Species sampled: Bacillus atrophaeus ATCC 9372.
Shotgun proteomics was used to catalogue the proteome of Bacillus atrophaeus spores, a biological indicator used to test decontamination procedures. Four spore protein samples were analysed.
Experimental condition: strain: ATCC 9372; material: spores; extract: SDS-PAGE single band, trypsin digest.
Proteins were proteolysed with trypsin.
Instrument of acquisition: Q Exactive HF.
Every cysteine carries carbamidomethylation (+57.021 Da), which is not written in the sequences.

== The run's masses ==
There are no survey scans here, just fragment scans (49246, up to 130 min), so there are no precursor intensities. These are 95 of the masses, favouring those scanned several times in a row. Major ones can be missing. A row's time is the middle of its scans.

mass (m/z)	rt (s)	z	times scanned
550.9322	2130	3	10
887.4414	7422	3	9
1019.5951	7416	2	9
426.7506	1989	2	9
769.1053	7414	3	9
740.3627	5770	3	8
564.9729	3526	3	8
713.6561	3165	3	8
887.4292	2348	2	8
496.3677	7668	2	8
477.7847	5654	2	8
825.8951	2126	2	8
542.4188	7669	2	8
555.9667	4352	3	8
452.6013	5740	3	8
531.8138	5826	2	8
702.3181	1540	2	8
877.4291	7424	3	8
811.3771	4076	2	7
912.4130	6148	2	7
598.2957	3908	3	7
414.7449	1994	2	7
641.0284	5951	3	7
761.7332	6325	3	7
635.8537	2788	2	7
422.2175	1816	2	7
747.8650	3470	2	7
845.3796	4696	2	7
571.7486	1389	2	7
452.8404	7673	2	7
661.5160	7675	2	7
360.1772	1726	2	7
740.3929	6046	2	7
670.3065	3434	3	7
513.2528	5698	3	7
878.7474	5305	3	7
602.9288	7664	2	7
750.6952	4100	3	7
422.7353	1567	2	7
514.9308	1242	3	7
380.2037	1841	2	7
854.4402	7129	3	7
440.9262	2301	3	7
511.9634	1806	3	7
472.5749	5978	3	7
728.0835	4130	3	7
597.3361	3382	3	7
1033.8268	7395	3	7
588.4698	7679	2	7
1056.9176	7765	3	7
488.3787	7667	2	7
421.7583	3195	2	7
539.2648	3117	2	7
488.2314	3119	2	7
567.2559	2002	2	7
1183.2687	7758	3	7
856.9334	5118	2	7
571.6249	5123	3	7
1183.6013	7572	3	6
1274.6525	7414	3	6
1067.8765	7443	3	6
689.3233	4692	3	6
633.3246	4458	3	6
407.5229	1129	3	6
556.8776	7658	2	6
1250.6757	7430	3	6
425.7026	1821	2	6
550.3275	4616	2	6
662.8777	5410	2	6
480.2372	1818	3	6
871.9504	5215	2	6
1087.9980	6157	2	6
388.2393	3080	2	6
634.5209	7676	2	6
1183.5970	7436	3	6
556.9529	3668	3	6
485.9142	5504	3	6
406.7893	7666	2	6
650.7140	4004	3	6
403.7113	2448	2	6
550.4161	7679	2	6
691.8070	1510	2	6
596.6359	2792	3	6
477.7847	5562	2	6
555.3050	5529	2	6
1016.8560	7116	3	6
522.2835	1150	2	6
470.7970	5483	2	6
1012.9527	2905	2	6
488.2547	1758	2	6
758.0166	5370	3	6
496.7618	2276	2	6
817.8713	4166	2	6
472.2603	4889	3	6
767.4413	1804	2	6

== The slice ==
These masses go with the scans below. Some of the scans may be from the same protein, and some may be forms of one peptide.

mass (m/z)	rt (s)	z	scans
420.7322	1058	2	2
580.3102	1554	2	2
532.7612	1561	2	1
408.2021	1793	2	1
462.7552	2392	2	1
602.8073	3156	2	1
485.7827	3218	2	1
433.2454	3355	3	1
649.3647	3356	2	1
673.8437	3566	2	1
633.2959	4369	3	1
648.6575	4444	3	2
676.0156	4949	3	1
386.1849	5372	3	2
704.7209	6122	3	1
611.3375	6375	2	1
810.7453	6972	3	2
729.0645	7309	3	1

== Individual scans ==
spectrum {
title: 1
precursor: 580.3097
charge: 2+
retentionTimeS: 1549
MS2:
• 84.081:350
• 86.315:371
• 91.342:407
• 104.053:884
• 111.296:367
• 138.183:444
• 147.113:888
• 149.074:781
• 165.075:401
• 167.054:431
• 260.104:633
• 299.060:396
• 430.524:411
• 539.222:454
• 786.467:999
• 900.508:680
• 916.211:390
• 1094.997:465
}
Proposed peptide: MQNPTKAEIK
Assignment confidence: 90%
Peak labels: {"immonium K-NH3": 84.081, "immonium M": 104.053, "y1": 147.113, "b2": 260.104, "y7": 786.467, "y8": 900.508}

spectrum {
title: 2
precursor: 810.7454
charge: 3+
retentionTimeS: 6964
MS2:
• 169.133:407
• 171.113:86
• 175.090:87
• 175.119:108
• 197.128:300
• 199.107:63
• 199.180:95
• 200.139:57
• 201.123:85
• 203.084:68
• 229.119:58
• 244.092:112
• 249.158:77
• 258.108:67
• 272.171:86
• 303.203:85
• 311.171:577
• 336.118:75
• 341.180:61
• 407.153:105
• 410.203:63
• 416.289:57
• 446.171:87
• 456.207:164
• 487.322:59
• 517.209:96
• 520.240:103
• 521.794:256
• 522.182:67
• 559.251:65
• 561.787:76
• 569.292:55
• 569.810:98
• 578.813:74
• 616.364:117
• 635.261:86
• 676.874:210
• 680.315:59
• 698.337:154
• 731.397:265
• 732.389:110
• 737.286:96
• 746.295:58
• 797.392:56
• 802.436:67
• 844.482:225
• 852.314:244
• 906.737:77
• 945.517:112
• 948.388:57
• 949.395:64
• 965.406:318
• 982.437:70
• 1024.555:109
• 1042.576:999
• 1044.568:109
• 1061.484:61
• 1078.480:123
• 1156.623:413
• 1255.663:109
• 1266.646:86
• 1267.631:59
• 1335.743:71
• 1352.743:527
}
Proposed peptide: AMQDAGYDIIPVNPTIDEALGVK
Assignment confidence: 99%
Peak labels: {"internal PV-CO": 169.133, "internal LG": 171.113, "a2": 175.090, "internal PV": 197.128, "internal PT": 199.107, "internal DI-CO": 201.123, "b2": 203.084, "internal DI": 229.119, "internal QD": 244.092, "y3": 303.203, "internal PVN": 311.171, "internal GYD": 336.118, "internal DAGY": 407.153, "y4": 416.289, "b4": 446.171, "y5": 487.322, "b5": 517.209, "y10++": 521.794, "y11-H2O++": 569.810, "y11++": 578.813, "y6": 616.364, "y13++": 676.874, "y7": 731.397, "b7": 737.286, "y8": 844.482, "b8": 852.314, "y9": 945.517, "b9-NH3": 948.388, "b9-NH3 isotope": 949.395, "b9": 965.406, "y10-H2O": 1024.555, "y10": 1042.576, "b10": 1078.480, "y11": 1156.623, "y13": 1352.743}

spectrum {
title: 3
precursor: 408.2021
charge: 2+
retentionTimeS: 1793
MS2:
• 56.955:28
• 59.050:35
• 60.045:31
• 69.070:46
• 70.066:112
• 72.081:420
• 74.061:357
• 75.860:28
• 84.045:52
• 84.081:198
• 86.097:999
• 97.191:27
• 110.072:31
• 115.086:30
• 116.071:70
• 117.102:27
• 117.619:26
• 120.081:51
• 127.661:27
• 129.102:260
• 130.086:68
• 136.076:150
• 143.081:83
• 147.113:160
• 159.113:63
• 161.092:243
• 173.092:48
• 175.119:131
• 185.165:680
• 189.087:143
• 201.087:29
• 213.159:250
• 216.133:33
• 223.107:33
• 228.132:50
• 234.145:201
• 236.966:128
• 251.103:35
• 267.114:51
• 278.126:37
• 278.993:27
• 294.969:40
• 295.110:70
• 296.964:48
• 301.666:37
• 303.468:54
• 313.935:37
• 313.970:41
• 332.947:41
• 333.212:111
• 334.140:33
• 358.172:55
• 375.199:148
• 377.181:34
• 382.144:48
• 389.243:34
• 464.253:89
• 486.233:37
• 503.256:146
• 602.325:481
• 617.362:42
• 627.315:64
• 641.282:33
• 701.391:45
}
Proposed peptide: TSYMVSK
Assignment confidence: 99%
Peak labels: {"immonium S": 60.045, "immonium V": 72.081, "a1": 74.061, "immonium K-NH3": 84.081, "y1-H2O": 129.102, "y1-NH3": 130.086, "immonium Y": 136.076, "y1": 147.113, "a2": 161.092, "b2": 189.087, "y2-H2O": 216.133, "y2": 234.145, "y3": 333.212, "b3-H2O": 334.140, "internal SYM": 382.144, "y4": 464.253, "y5": 627.315}
Apparently also in the isolation window: IVVQAER (2+, m/z 407.74): y1 175.119, b2 213.159, y3 375.199, y4 503.256, y5 602.325, y6 701.391

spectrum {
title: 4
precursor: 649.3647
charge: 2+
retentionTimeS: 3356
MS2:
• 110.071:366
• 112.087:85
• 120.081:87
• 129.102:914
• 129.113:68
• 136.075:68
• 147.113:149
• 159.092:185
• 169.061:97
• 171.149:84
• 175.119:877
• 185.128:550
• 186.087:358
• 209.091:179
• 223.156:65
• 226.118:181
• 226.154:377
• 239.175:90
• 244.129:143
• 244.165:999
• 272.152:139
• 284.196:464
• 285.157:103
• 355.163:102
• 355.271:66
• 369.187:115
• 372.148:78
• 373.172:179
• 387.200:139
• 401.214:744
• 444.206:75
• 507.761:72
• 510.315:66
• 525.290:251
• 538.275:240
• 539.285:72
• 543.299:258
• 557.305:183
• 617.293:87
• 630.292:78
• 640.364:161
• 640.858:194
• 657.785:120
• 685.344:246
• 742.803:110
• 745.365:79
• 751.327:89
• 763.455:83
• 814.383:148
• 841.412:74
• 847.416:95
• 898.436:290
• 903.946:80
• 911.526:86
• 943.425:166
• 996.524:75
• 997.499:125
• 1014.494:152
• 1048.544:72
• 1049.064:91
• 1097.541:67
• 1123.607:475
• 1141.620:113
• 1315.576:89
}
Proposed peptide: IAVVGLSDRPDR
Assignment confidence: 99%
Peak labels: {"immonium R-NH3": 112.087, "immonium R": 129.113, "y1": 175.119, "b2": 185.128, "b3": 284.196, "y3-H2O": 369.187, "y3": 387.200, "y9++": 507.761, "y4-H2O": 525.290, "y4": 543.299, "y10++": 557.305, "prec-H2O++": 640.364, "prec-NH3++": 640.858, "y6": 745.365, "y7-NH3": 841.412, "y8-NH3": 898.436, "b9": 911.526, "y9-H2O": 996.524, "y9-NH3": 997.499, "b11": 1123.607}
Apparently also in the isolation window: DKEAWGENAEEFHPER (3+, m/z 648.62): b2 244.129, b3 373.172, y3 401.214, b4 444.206, y4 538.275, y5 685.344, y6 814.383, y7 943.425

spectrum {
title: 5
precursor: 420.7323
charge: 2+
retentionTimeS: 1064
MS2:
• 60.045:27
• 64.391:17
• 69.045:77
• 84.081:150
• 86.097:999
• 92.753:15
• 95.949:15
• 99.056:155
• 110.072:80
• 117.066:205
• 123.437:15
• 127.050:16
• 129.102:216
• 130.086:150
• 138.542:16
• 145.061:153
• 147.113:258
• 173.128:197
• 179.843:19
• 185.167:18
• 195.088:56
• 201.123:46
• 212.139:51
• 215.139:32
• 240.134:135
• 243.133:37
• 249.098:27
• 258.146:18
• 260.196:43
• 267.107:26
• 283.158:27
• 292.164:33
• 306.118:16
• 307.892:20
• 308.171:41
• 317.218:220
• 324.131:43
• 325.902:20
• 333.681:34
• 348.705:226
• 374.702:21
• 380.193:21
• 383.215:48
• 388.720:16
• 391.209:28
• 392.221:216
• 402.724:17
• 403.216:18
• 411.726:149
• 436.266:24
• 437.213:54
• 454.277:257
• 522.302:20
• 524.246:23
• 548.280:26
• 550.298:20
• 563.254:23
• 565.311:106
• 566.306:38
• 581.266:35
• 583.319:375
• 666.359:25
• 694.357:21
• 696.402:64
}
Proposed peptide: GSIEHGLK
Assignment confidence: 99%
Peak labels: {"immonium S": 60.045, "immonium K-NH3": 84.081, "immonium L/I": 86.097, "immonium H": 110.072, "a2": 117.066, "b2-H2O": 127.050, "y1-H2O": 129.102, "y1-NH3": 130.086, "b2": 145.061, "y1": 147.113, "internal SI-CO": 173.128, "internal HG": 195.088, "internal SI": 201.123, "internal IE-CO": 215.139, "b3-H2O": 240.134, "internal IE": 243.133, "internal EH-H2O": 249.098, "b3": 258.146, "y2": 260.196, "internal EH": 267.107, "y5-H2O++": 283.158, "y5++": 292.164, "internal EHG-H2O": 306.118, "internal HGL": 308.171, "y3": 317.218, "internal EHG": 324.131, "y6++": 348.705, "internal IEH": 380.193, "y7-H2O++": 383.215, "y7++": 392.221, "prec-H2O++": 411.726, "y4-H2O": 436.266, "internal IEHG": 437.213, "y4": 454.277, "b5": 524.246, "b6-H2O": 563.254, "y5-H2O": 565.311, "b6": 581.266, "y5": 583.319, "a7": 666.359, "b7": 694.357, "y6": 696.402}

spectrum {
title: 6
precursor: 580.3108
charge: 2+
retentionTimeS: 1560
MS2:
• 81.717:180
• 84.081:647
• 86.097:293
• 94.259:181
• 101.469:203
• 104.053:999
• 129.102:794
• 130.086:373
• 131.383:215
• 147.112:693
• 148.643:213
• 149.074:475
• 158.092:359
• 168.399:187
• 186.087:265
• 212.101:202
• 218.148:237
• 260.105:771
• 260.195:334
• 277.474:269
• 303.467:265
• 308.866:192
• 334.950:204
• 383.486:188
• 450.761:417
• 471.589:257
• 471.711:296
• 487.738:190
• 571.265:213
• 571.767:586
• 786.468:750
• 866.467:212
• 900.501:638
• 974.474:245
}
Same precursor as scan 1 and at about the same time. Shared peaks include scan 1's b2, y1 and y7.
Proposed peptide: MQNPTKAEIK
Assignment confidence: 90%
Peak labels: {"immonium K-NH3": 84.081, "immonium L/I": 86.097, "immonium M": 104.053, "y1-H2O": 129.102, "y1-NH3": 130.086, "y1": 147.112, "internal NP": 212.101, "b2": 260.105, "y2": 260.195, "y8++": 450.761, "y7": 786.468}

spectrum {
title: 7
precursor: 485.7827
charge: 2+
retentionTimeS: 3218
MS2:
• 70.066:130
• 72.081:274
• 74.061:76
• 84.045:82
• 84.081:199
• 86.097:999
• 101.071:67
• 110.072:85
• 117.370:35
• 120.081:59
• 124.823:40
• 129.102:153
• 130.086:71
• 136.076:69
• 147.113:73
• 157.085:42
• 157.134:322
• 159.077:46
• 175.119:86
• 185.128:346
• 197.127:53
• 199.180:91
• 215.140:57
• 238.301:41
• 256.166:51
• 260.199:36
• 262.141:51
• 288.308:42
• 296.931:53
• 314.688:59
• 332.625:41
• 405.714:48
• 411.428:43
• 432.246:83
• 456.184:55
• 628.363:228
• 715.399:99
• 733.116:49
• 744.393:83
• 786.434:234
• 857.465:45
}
Proposed peptide: LAASPVGLDK
Assignment confidence: 99%
Peak labels: {"immonium P": 70.066, "immonium V": 72.081, "immonium K-NH3": 84.081, "immonium L/I": 86.097, "y1-H2O": 129.102, "y1-NH3": 130.086, "y1": 147.113, "a2": 157.134, "internal AS": 159.077, "b2": 185.128, "internal PV": 197.127, "b3": 256.166, "y2": 262.141, "y6++": 314.688, "y4": 432.246, "y6": 628.363, "y7": 715.399, "y8": 786.434, "y9": 857.465}

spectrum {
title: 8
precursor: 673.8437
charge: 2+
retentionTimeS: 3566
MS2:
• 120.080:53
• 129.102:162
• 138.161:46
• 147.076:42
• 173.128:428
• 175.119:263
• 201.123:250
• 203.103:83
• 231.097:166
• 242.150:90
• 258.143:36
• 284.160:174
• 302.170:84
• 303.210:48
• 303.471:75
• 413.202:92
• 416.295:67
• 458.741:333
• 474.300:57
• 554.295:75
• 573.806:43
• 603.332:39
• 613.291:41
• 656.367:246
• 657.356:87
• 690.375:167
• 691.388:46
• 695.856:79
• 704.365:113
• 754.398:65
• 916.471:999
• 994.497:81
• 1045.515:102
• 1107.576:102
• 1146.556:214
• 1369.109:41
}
Proposed peptide: SITEPESESIVR
Assignment confidence: 99%
Peak labels: {"a2": 173.128, "y1": 175.119, "b2": 201.123, "internal TE-CO": 203.103, "internal TE": 231.097, "b3-H2O": 284.160, "b3": 302.170, "b4-H2O": 413.202, "y8++": 458.741, "y4": 474.300, "y6": 690.375, "y8": 916.471, "y9": 1045.515, "y10": 1146.556}

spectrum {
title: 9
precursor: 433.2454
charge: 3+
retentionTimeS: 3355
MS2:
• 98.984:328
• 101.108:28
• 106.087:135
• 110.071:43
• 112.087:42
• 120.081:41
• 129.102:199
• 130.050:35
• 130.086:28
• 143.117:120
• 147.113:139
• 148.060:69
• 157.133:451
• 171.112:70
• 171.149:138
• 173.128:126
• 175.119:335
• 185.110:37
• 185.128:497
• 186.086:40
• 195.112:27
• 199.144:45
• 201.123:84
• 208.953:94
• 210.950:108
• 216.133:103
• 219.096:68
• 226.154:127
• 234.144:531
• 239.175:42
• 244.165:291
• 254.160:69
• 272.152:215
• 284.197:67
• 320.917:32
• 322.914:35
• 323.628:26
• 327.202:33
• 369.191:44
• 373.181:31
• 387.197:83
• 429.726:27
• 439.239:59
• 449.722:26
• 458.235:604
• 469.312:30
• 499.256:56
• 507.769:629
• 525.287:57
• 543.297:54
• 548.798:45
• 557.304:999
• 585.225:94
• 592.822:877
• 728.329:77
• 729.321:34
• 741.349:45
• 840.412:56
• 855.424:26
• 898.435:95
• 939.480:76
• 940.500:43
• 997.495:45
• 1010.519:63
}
Same neutral mass as scan 4, in a different charge state and at about the same time. Recurring here: that scan's b2, b3, y1, y3, y4, y9++ and y10++.
Proposed peptide: IAVVGLSDRPDR
Assignment confidence: 99%
Peak labels: {"immonium R-NH3": 112.087, "internal AV-CO": 143.117, "a2": 157.133, "internal AV": 171.112, "internal VV-CO": 171.149, "internal LS-CO": 173.128, "y1": 175.119, "b2": 185.128, "internal VV": 199.144, "internal LS": 201.123, "internal RP": 254.160, "y4++": 272.152, "b3": 284.197, "internal AVVG": 327.202, "y3-H2O": 369.191, "y6++": 373.181, "y3": 387.197, "y7++": 429.726, "y8-NH3++": 449.722, "y8++": 458.235, "y9-NH3++": 499.256, "y9++": 507.769, "y4-H2O": 525.287, "y4": 543.297, "y10++": 557.304, "y11++": 592.822, "y6-NH3": 728.329, "y8-NH3": 898.435, "y9-NH3": 997.495}

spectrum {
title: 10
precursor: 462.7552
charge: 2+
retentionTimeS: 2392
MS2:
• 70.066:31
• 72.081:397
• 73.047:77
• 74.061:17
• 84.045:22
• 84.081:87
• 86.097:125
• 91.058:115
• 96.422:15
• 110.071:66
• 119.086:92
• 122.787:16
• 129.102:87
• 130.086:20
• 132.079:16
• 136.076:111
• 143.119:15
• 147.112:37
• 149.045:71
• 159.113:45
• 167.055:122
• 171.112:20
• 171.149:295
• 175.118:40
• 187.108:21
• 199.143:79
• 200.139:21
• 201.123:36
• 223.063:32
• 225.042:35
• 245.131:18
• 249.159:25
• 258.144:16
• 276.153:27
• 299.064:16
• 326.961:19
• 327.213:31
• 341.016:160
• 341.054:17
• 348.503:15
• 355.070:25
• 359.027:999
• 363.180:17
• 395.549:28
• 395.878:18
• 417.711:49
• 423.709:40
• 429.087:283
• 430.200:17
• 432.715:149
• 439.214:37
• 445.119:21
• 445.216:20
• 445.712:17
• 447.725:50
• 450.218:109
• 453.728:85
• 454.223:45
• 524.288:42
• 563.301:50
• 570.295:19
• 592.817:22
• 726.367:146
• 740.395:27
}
Proposed peptide: VVYLSSEK
Assignment confidence: 99%
Peak labels: {"immonium V": 72.081, "immonium E-H2O": 84.045, "immonium K-NH3": 84.081, "immonium L/I": 86.097, "y1-H2O": 129.102, "y1-NH3": 130.086, "immonium Y": 136.076, "y1": 147.112, "a2": 171.149, "b2": 199.143, "y2-H2O": 258.144, "y2": 276.153, "y3": 363.180, "y4": 450.218, "y5": 563.301, "y6": 726.367}

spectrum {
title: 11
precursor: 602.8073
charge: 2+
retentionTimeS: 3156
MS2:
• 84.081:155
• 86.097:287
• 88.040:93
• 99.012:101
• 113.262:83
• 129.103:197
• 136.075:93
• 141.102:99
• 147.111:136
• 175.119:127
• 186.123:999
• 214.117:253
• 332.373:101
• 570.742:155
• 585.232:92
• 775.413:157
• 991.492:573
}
Proposed peptide: NVSESEEGILK
Assignment confidence: 90%
Peak labels: {"immonium K-NH3": 84.081, "immonium L/I": 86.097, "y1-H2O": 129.103, "y1": 147.111, "a2": 186.123, "b2": 214.117, "y7": 775.413, "y9": 991.492}

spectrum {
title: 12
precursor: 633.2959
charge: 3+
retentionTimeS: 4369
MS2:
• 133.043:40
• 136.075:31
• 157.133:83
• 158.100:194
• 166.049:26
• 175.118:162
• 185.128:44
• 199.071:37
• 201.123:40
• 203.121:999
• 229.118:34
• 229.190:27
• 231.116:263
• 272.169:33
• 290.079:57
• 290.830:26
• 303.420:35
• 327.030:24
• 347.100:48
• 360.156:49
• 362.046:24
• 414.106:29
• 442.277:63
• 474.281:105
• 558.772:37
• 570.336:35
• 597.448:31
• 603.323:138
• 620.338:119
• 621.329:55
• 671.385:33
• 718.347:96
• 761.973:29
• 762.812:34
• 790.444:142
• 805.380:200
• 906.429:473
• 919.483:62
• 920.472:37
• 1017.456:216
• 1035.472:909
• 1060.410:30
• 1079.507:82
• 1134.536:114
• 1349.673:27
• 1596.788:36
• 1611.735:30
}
Proposed peptide: none found
Part of the spectrum fits: MVETSDEWIR (2+, m/z 633.30): y1 175.118, b2 231.116, b3 360.156, y3 474.281, y4 603.323, y5 718.347, y6 805.380, y7 906.429, y8 1035.472, y9 1134.536

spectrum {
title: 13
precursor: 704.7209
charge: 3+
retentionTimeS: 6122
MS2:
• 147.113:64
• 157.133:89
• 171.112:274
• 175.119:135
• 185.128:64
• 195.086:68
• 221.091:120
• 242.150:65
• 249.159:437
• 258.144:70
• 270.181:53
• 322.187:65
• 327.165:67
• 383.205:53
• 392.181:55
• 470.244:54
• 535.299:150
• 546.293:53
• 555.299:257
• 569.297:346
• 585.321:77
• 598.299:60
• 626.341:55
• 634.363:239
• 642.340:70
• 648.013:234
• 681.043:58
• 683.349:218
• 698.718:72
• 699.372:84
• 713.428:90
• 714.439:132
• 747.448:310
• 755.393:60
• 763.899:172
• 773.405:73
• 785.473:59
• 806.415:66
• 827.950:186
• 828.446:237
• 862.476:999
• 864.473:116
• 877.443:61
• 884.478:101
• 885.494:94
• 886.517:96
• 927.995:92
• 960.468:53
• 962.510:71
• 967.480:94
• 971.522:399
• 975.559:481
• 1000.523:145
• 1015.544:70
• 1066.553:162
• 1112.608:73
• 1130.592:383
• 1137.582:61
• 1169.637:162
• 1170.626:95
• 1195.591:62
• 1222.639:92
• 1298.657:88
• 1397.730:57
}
Proposed peptide: AVSSLKEVEGHIDIVNVFR
Assignment confidence: 99%
Peak labels: {"b2": 171.112, "y1": 175.119, "internal GH": 195.086, "b3": 258.144, "y2": 322.187, "b4-H2O": 327.165, "y4": 535.299, "b11++": 569.297, "y10++": 585.321, "y5": 634.363, "y17+++": 648.013, "b13++": 683.349, "prec-H2O+++": 698.718, "y12++": 699.372, "y6": 747.448, "y13-NH3++": 755.393, "y13++": 763.899, "y14++": 827.950, "y14++ isotope": 828.446, "y7": 862.476, "y15++": 884.478, "y16++": 927.995, "y17-H2O++": 962.510, "y17++": 971.522, "y8": 975.559, "b10": 1000.523, "y9": 1112.608, "b11": 1137.582, "y10": 1169.637, "y12": 1397.730}

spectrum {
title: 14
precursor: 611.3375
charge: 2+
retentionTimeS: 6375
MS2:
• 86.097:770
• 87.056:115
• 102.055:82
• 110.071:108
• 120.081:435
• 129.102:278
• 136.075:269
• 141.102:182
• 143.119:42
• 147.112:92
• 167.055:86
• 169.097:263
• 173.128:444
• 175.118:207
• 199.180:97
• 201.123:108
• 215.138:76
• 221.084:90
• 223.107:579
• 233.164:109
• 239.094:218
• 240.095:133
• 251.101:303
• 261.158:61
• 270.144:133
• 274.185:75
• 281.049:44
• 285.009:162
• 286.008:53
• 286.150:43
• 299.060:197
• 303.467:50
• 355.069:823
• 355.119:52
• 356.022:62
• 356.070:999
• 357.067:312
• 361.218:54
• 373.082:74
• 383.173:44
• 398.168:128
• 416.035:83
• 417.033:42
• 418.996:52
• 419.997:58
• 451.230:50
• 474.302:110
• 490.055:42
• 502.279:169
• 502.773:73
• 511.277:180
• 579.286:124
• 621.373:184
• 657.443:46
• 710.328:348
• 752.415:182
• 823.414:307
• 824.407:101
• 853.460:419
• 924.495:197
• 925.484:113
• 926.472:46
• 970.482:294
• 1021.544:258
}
Proposed peptide: SLPATMFLVSR
Assignment confidence: 99%
Peak labels: {"immonium L/I": 86.097, "immonium F": 120.081, "a2": 173.128, "y1": 175.118, "b2": 201.123, "internal PAT": 270.144, "y3": 361.218, "y4": 474.302, "y9++": 511.277, "y5": 621.373, "y6": 752.415, "y7": 853.460, "y8": 924.495, "y9": 1021.544}

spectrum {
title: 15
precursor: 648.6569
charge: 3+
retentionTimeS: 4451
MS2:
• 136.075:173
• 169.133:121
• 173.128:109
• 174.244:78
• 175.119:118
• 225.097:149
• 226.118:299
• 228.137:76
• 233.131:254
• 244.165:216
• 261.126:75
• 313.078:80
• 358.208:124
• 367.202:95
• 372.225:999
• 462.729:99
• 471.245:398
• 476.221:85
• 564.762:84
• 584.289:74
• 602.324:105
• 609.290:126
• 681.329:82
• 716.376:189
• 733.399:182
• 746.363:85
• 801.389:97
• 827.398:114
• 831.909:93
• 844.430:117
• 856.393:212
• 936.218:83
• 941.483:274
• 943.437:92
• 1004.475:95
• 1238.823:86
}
Proposed peptide: VAKEEPSDFPQNMLNPK
Assignment confidence: 90%
Peak labels: {"y2": 244.165, "y3": 358.208, "y8-NH3++": 462.729, "y8++": 471.245, "y5": 602.324, "y6": 716.376, "y7-NH3": 827.398, "y7": 844.430, "b8": 856.393, "y8": 941.483}

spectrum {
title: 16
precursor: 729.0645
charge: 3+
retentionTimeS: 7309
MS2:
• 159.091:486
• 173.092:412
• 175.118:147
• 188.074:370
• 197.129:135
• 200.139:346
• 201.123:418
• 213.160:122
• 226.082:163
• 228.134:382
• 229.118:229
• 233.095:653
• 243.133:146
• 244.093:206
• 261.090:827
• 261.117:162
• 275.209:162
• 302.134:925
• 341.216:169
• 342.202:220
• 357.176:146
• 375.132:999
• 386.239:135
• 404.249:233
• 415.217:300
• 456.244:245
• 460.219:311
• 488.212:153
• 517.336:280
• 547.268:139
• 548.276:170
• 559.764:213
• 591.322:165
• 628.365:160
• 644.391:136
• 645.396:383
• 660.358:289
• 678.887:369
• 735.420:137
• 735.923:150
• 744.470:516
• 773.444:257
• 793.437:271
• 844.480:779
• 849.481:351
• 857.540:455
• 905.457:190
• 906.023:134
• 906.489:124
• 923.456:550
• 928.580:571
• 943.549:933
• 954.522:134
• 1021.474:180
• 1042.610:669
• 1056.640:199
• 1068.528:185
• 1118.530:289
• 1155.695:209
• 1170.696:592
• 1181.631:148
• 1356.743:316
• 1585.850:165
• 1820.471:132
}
Proposed peptide: MENILDLWNQALVQIEKK
Assignment confidence: 99%
Peak labels: {"immonium W": 159.091, "internal NI-CO": 200.139, "internal LD-CO": 201.123, "internal LV": 213.160, "internal EN-H2O": 226.082, "internal NI": 228.134, "internal LD": 229.118, "a2": 233.095, "internal IE": 243.133, "internal EN": 244.093, "b2": 261.090, "y2": 275.209, "internal NIL": 341.216, "internal ILD": 342.202, "internal ENI": 357.176, "b3": 375.132, "y3-H2O": 386.239, "y3": 404.249, "internal NILD": 456.244, "a4": 460.219, "b4": 488.212, "y4": 517.336, "y5-NH3": 628.365, "y5": 645.396, "y11++": 678.887, "y12++": 735.420, "y12++ isotope": 735.923, "y6": 744.470, "y14++": 849.481, "y7": 857.540, "y15++": 906.023, "y8": 928.580, "y16-NH3++": 954.522, "y9": 1056.640, "y10": 1170.696, "y11": 1356.743}

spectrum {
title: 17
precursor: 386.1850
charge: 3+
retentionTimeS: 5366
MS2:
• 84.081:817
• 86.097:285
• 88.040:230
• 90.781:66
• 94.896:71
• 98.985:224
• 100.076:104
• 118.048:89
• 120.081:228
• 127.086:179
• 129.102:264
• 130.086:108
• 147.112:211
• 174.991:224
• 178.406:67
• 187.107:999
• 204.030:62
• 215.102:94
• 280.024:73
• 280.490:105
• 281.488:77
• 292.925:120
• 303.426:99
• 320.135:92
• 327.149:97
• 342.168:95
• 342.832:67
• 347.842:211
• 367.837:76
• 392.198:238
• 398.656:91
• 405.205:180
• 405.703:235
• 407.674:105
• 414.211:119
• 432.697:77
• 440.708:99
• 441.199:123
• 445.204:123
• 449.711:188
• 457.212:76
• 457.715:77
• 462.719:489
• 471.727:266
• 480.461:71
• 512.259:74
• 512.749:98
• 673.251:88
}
Proposed peptide: not identified

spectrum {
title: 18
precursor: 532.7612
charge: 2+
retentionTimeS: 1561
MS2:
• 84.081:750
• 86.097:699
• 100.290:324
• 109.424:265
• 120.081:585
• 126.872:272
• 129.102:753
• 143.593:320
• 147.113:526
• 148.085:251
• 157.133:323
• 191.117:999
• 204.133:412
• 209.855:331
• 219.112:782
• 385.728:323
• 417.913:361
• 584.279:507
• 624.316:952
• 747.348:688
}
Proposed peptide: AFVYHQDGK
Assignment confidence: 99%
Peak labels: {"immonium K-NH3": 84.081, "immonium F": 120.081, "y1-H2O": 129.102, "y1": 147.113, "a2": 191.117, "y2": 204.133, "b2": 219.112, "y5": 584.279, "y6": 747.348}

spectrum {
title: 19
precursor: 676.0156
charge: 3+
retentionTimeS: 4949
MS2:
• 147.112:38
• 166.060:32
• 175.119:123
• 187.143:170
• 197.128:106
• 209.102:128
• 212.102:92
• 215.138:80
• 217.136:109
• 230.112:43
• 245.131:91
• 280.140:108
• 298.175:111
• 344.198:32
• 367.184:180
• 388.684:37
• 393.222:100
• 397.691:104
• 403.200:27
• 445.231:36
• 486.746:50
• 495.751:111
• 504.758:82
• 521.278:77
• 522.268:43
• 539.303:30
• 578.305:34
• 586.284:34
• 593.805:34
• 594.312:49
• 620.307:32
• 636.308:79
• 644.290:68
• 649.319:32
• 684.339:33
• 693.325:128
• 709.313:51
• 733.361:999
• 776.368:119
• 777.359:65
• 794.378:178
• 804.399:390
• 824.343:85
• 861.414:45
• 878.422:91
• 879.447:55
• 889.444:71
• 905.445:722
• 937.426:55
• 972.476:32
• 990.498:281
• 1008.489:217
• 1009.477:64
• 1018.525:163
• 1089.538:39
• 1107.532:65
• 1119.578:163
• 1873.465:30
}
Proposed peptide: AHALQGDTLTITAPNEFAR
Assignment confidence: 99%
Peak labels: {"y1": 175.119, "internal TL-CO": 187.143, "internal TL-H2O": 197.128, "b2": 209.102, "internal PN": 212.102, "internal TL": 215.138, "b3": 280.140, "y6++": 367.184, "b8-H2O++": 388.684, "b4": 393.222, "b8++": 397.691, "b9-H2O++": 445.231, "b10-H2O++": 495.751, "b10++": 504.758, "b5": 521.278, "y4": 522.268, "b6": 578.305, "y5": 636.308, "b7": 693.325, "y6": 733.361, "b8-H2O": 776.368, "b8-NH3": 777.359, "b8": 794.378, "y7": 804.399, "b9-H2O": 889.444, "y8": 905.445, "b10-H2O": 990.498, "y9": 1018.525, "y10": 1119.578}
Apparently also in the isolation window: MLVAIDGSEMSAK (2+, m/z 676.33): y1 147.112, b2 245.131, b3 344.198, y7 709.313, y8 824.343, y9 937.426, y11 1107.532

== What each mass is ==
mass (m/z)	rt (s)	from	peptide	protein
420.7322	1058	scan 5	GSIEHGLK	rpsK
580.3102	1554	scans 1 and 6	MQNPTKAEIK	CoA-binding protein (A0ABM5LWR8)
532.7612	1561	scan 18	AFVYHQDGK	Molybdopterin molybdenumtransferase (A0ABM5LW08)
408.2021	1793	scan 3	TSYMVSK	CoA-binding protein (A0ABM5LWR8)
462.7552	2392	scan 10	VVYLSSEK	dnaA
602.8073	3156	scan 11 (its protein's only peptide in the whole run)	NVSESEEGILK	YvcI (A0ABM5M1D4) (rests on one peptide)
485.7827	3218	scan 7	LAASPVGLDK	Molybdopterin molybdenumtransferase (A0ABM5LW08)
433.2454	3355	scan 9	IAVVGLSDRPDR	CoA-binding protein (A0ABM5LWR8)
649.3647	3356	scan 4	IAVVGLSDRPDR	CoA-binding protein (A0ABM5LWR8)
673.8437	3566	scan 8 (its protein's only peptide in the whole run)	SITEPESESIVR	Spore germination protein KA (A0ABM5M1T0) (rests on one peptide)
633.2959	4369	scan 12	unknown	-
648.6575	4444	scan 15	VAKEEPSDFPQNMLNPK	dnaA
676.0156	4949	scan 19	AHALQGDTLTITAPNEFAR	dnaA
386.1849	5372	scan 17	unknown	-
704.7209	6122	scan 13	AVSSLKEVEGHIDIVNVFR	CoA-binding protein (A0ABM5LWR8)
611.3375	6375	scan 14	SLPATMFLVSR	mprF
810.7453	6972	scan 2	AMQDAGYDIIPVNPTIDEALGVK	CoA-binding protein (A0ABM5LWR8)
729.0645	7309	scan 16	MENILDLWNQALVQIEKK	dnaA

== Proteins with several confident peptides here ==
- Scans 1, 2, 3, 4, 6, 9 and 13: 5 peptides of CoA-binding protein (BATR1942_07075, A0ABM5LWR8). These scans cover residues 1-10 and 19-79 of its 135 residues.
- Scans 7 and 18: 2 peptides of Molybdopterin molybdenumtransferase (BATR1942_04905, A0ABM5LW08). These scans cover residues 359-377 of its 430 residues.
- Scans 10, 15, 16 and 19: 4 peptides of Chromosomal replication initiator protein DnaA (dnaA, A0ABM5M3N5). These scans cover residues 1-18, 33-51, 98-114 and 177-184 of its 446 residues.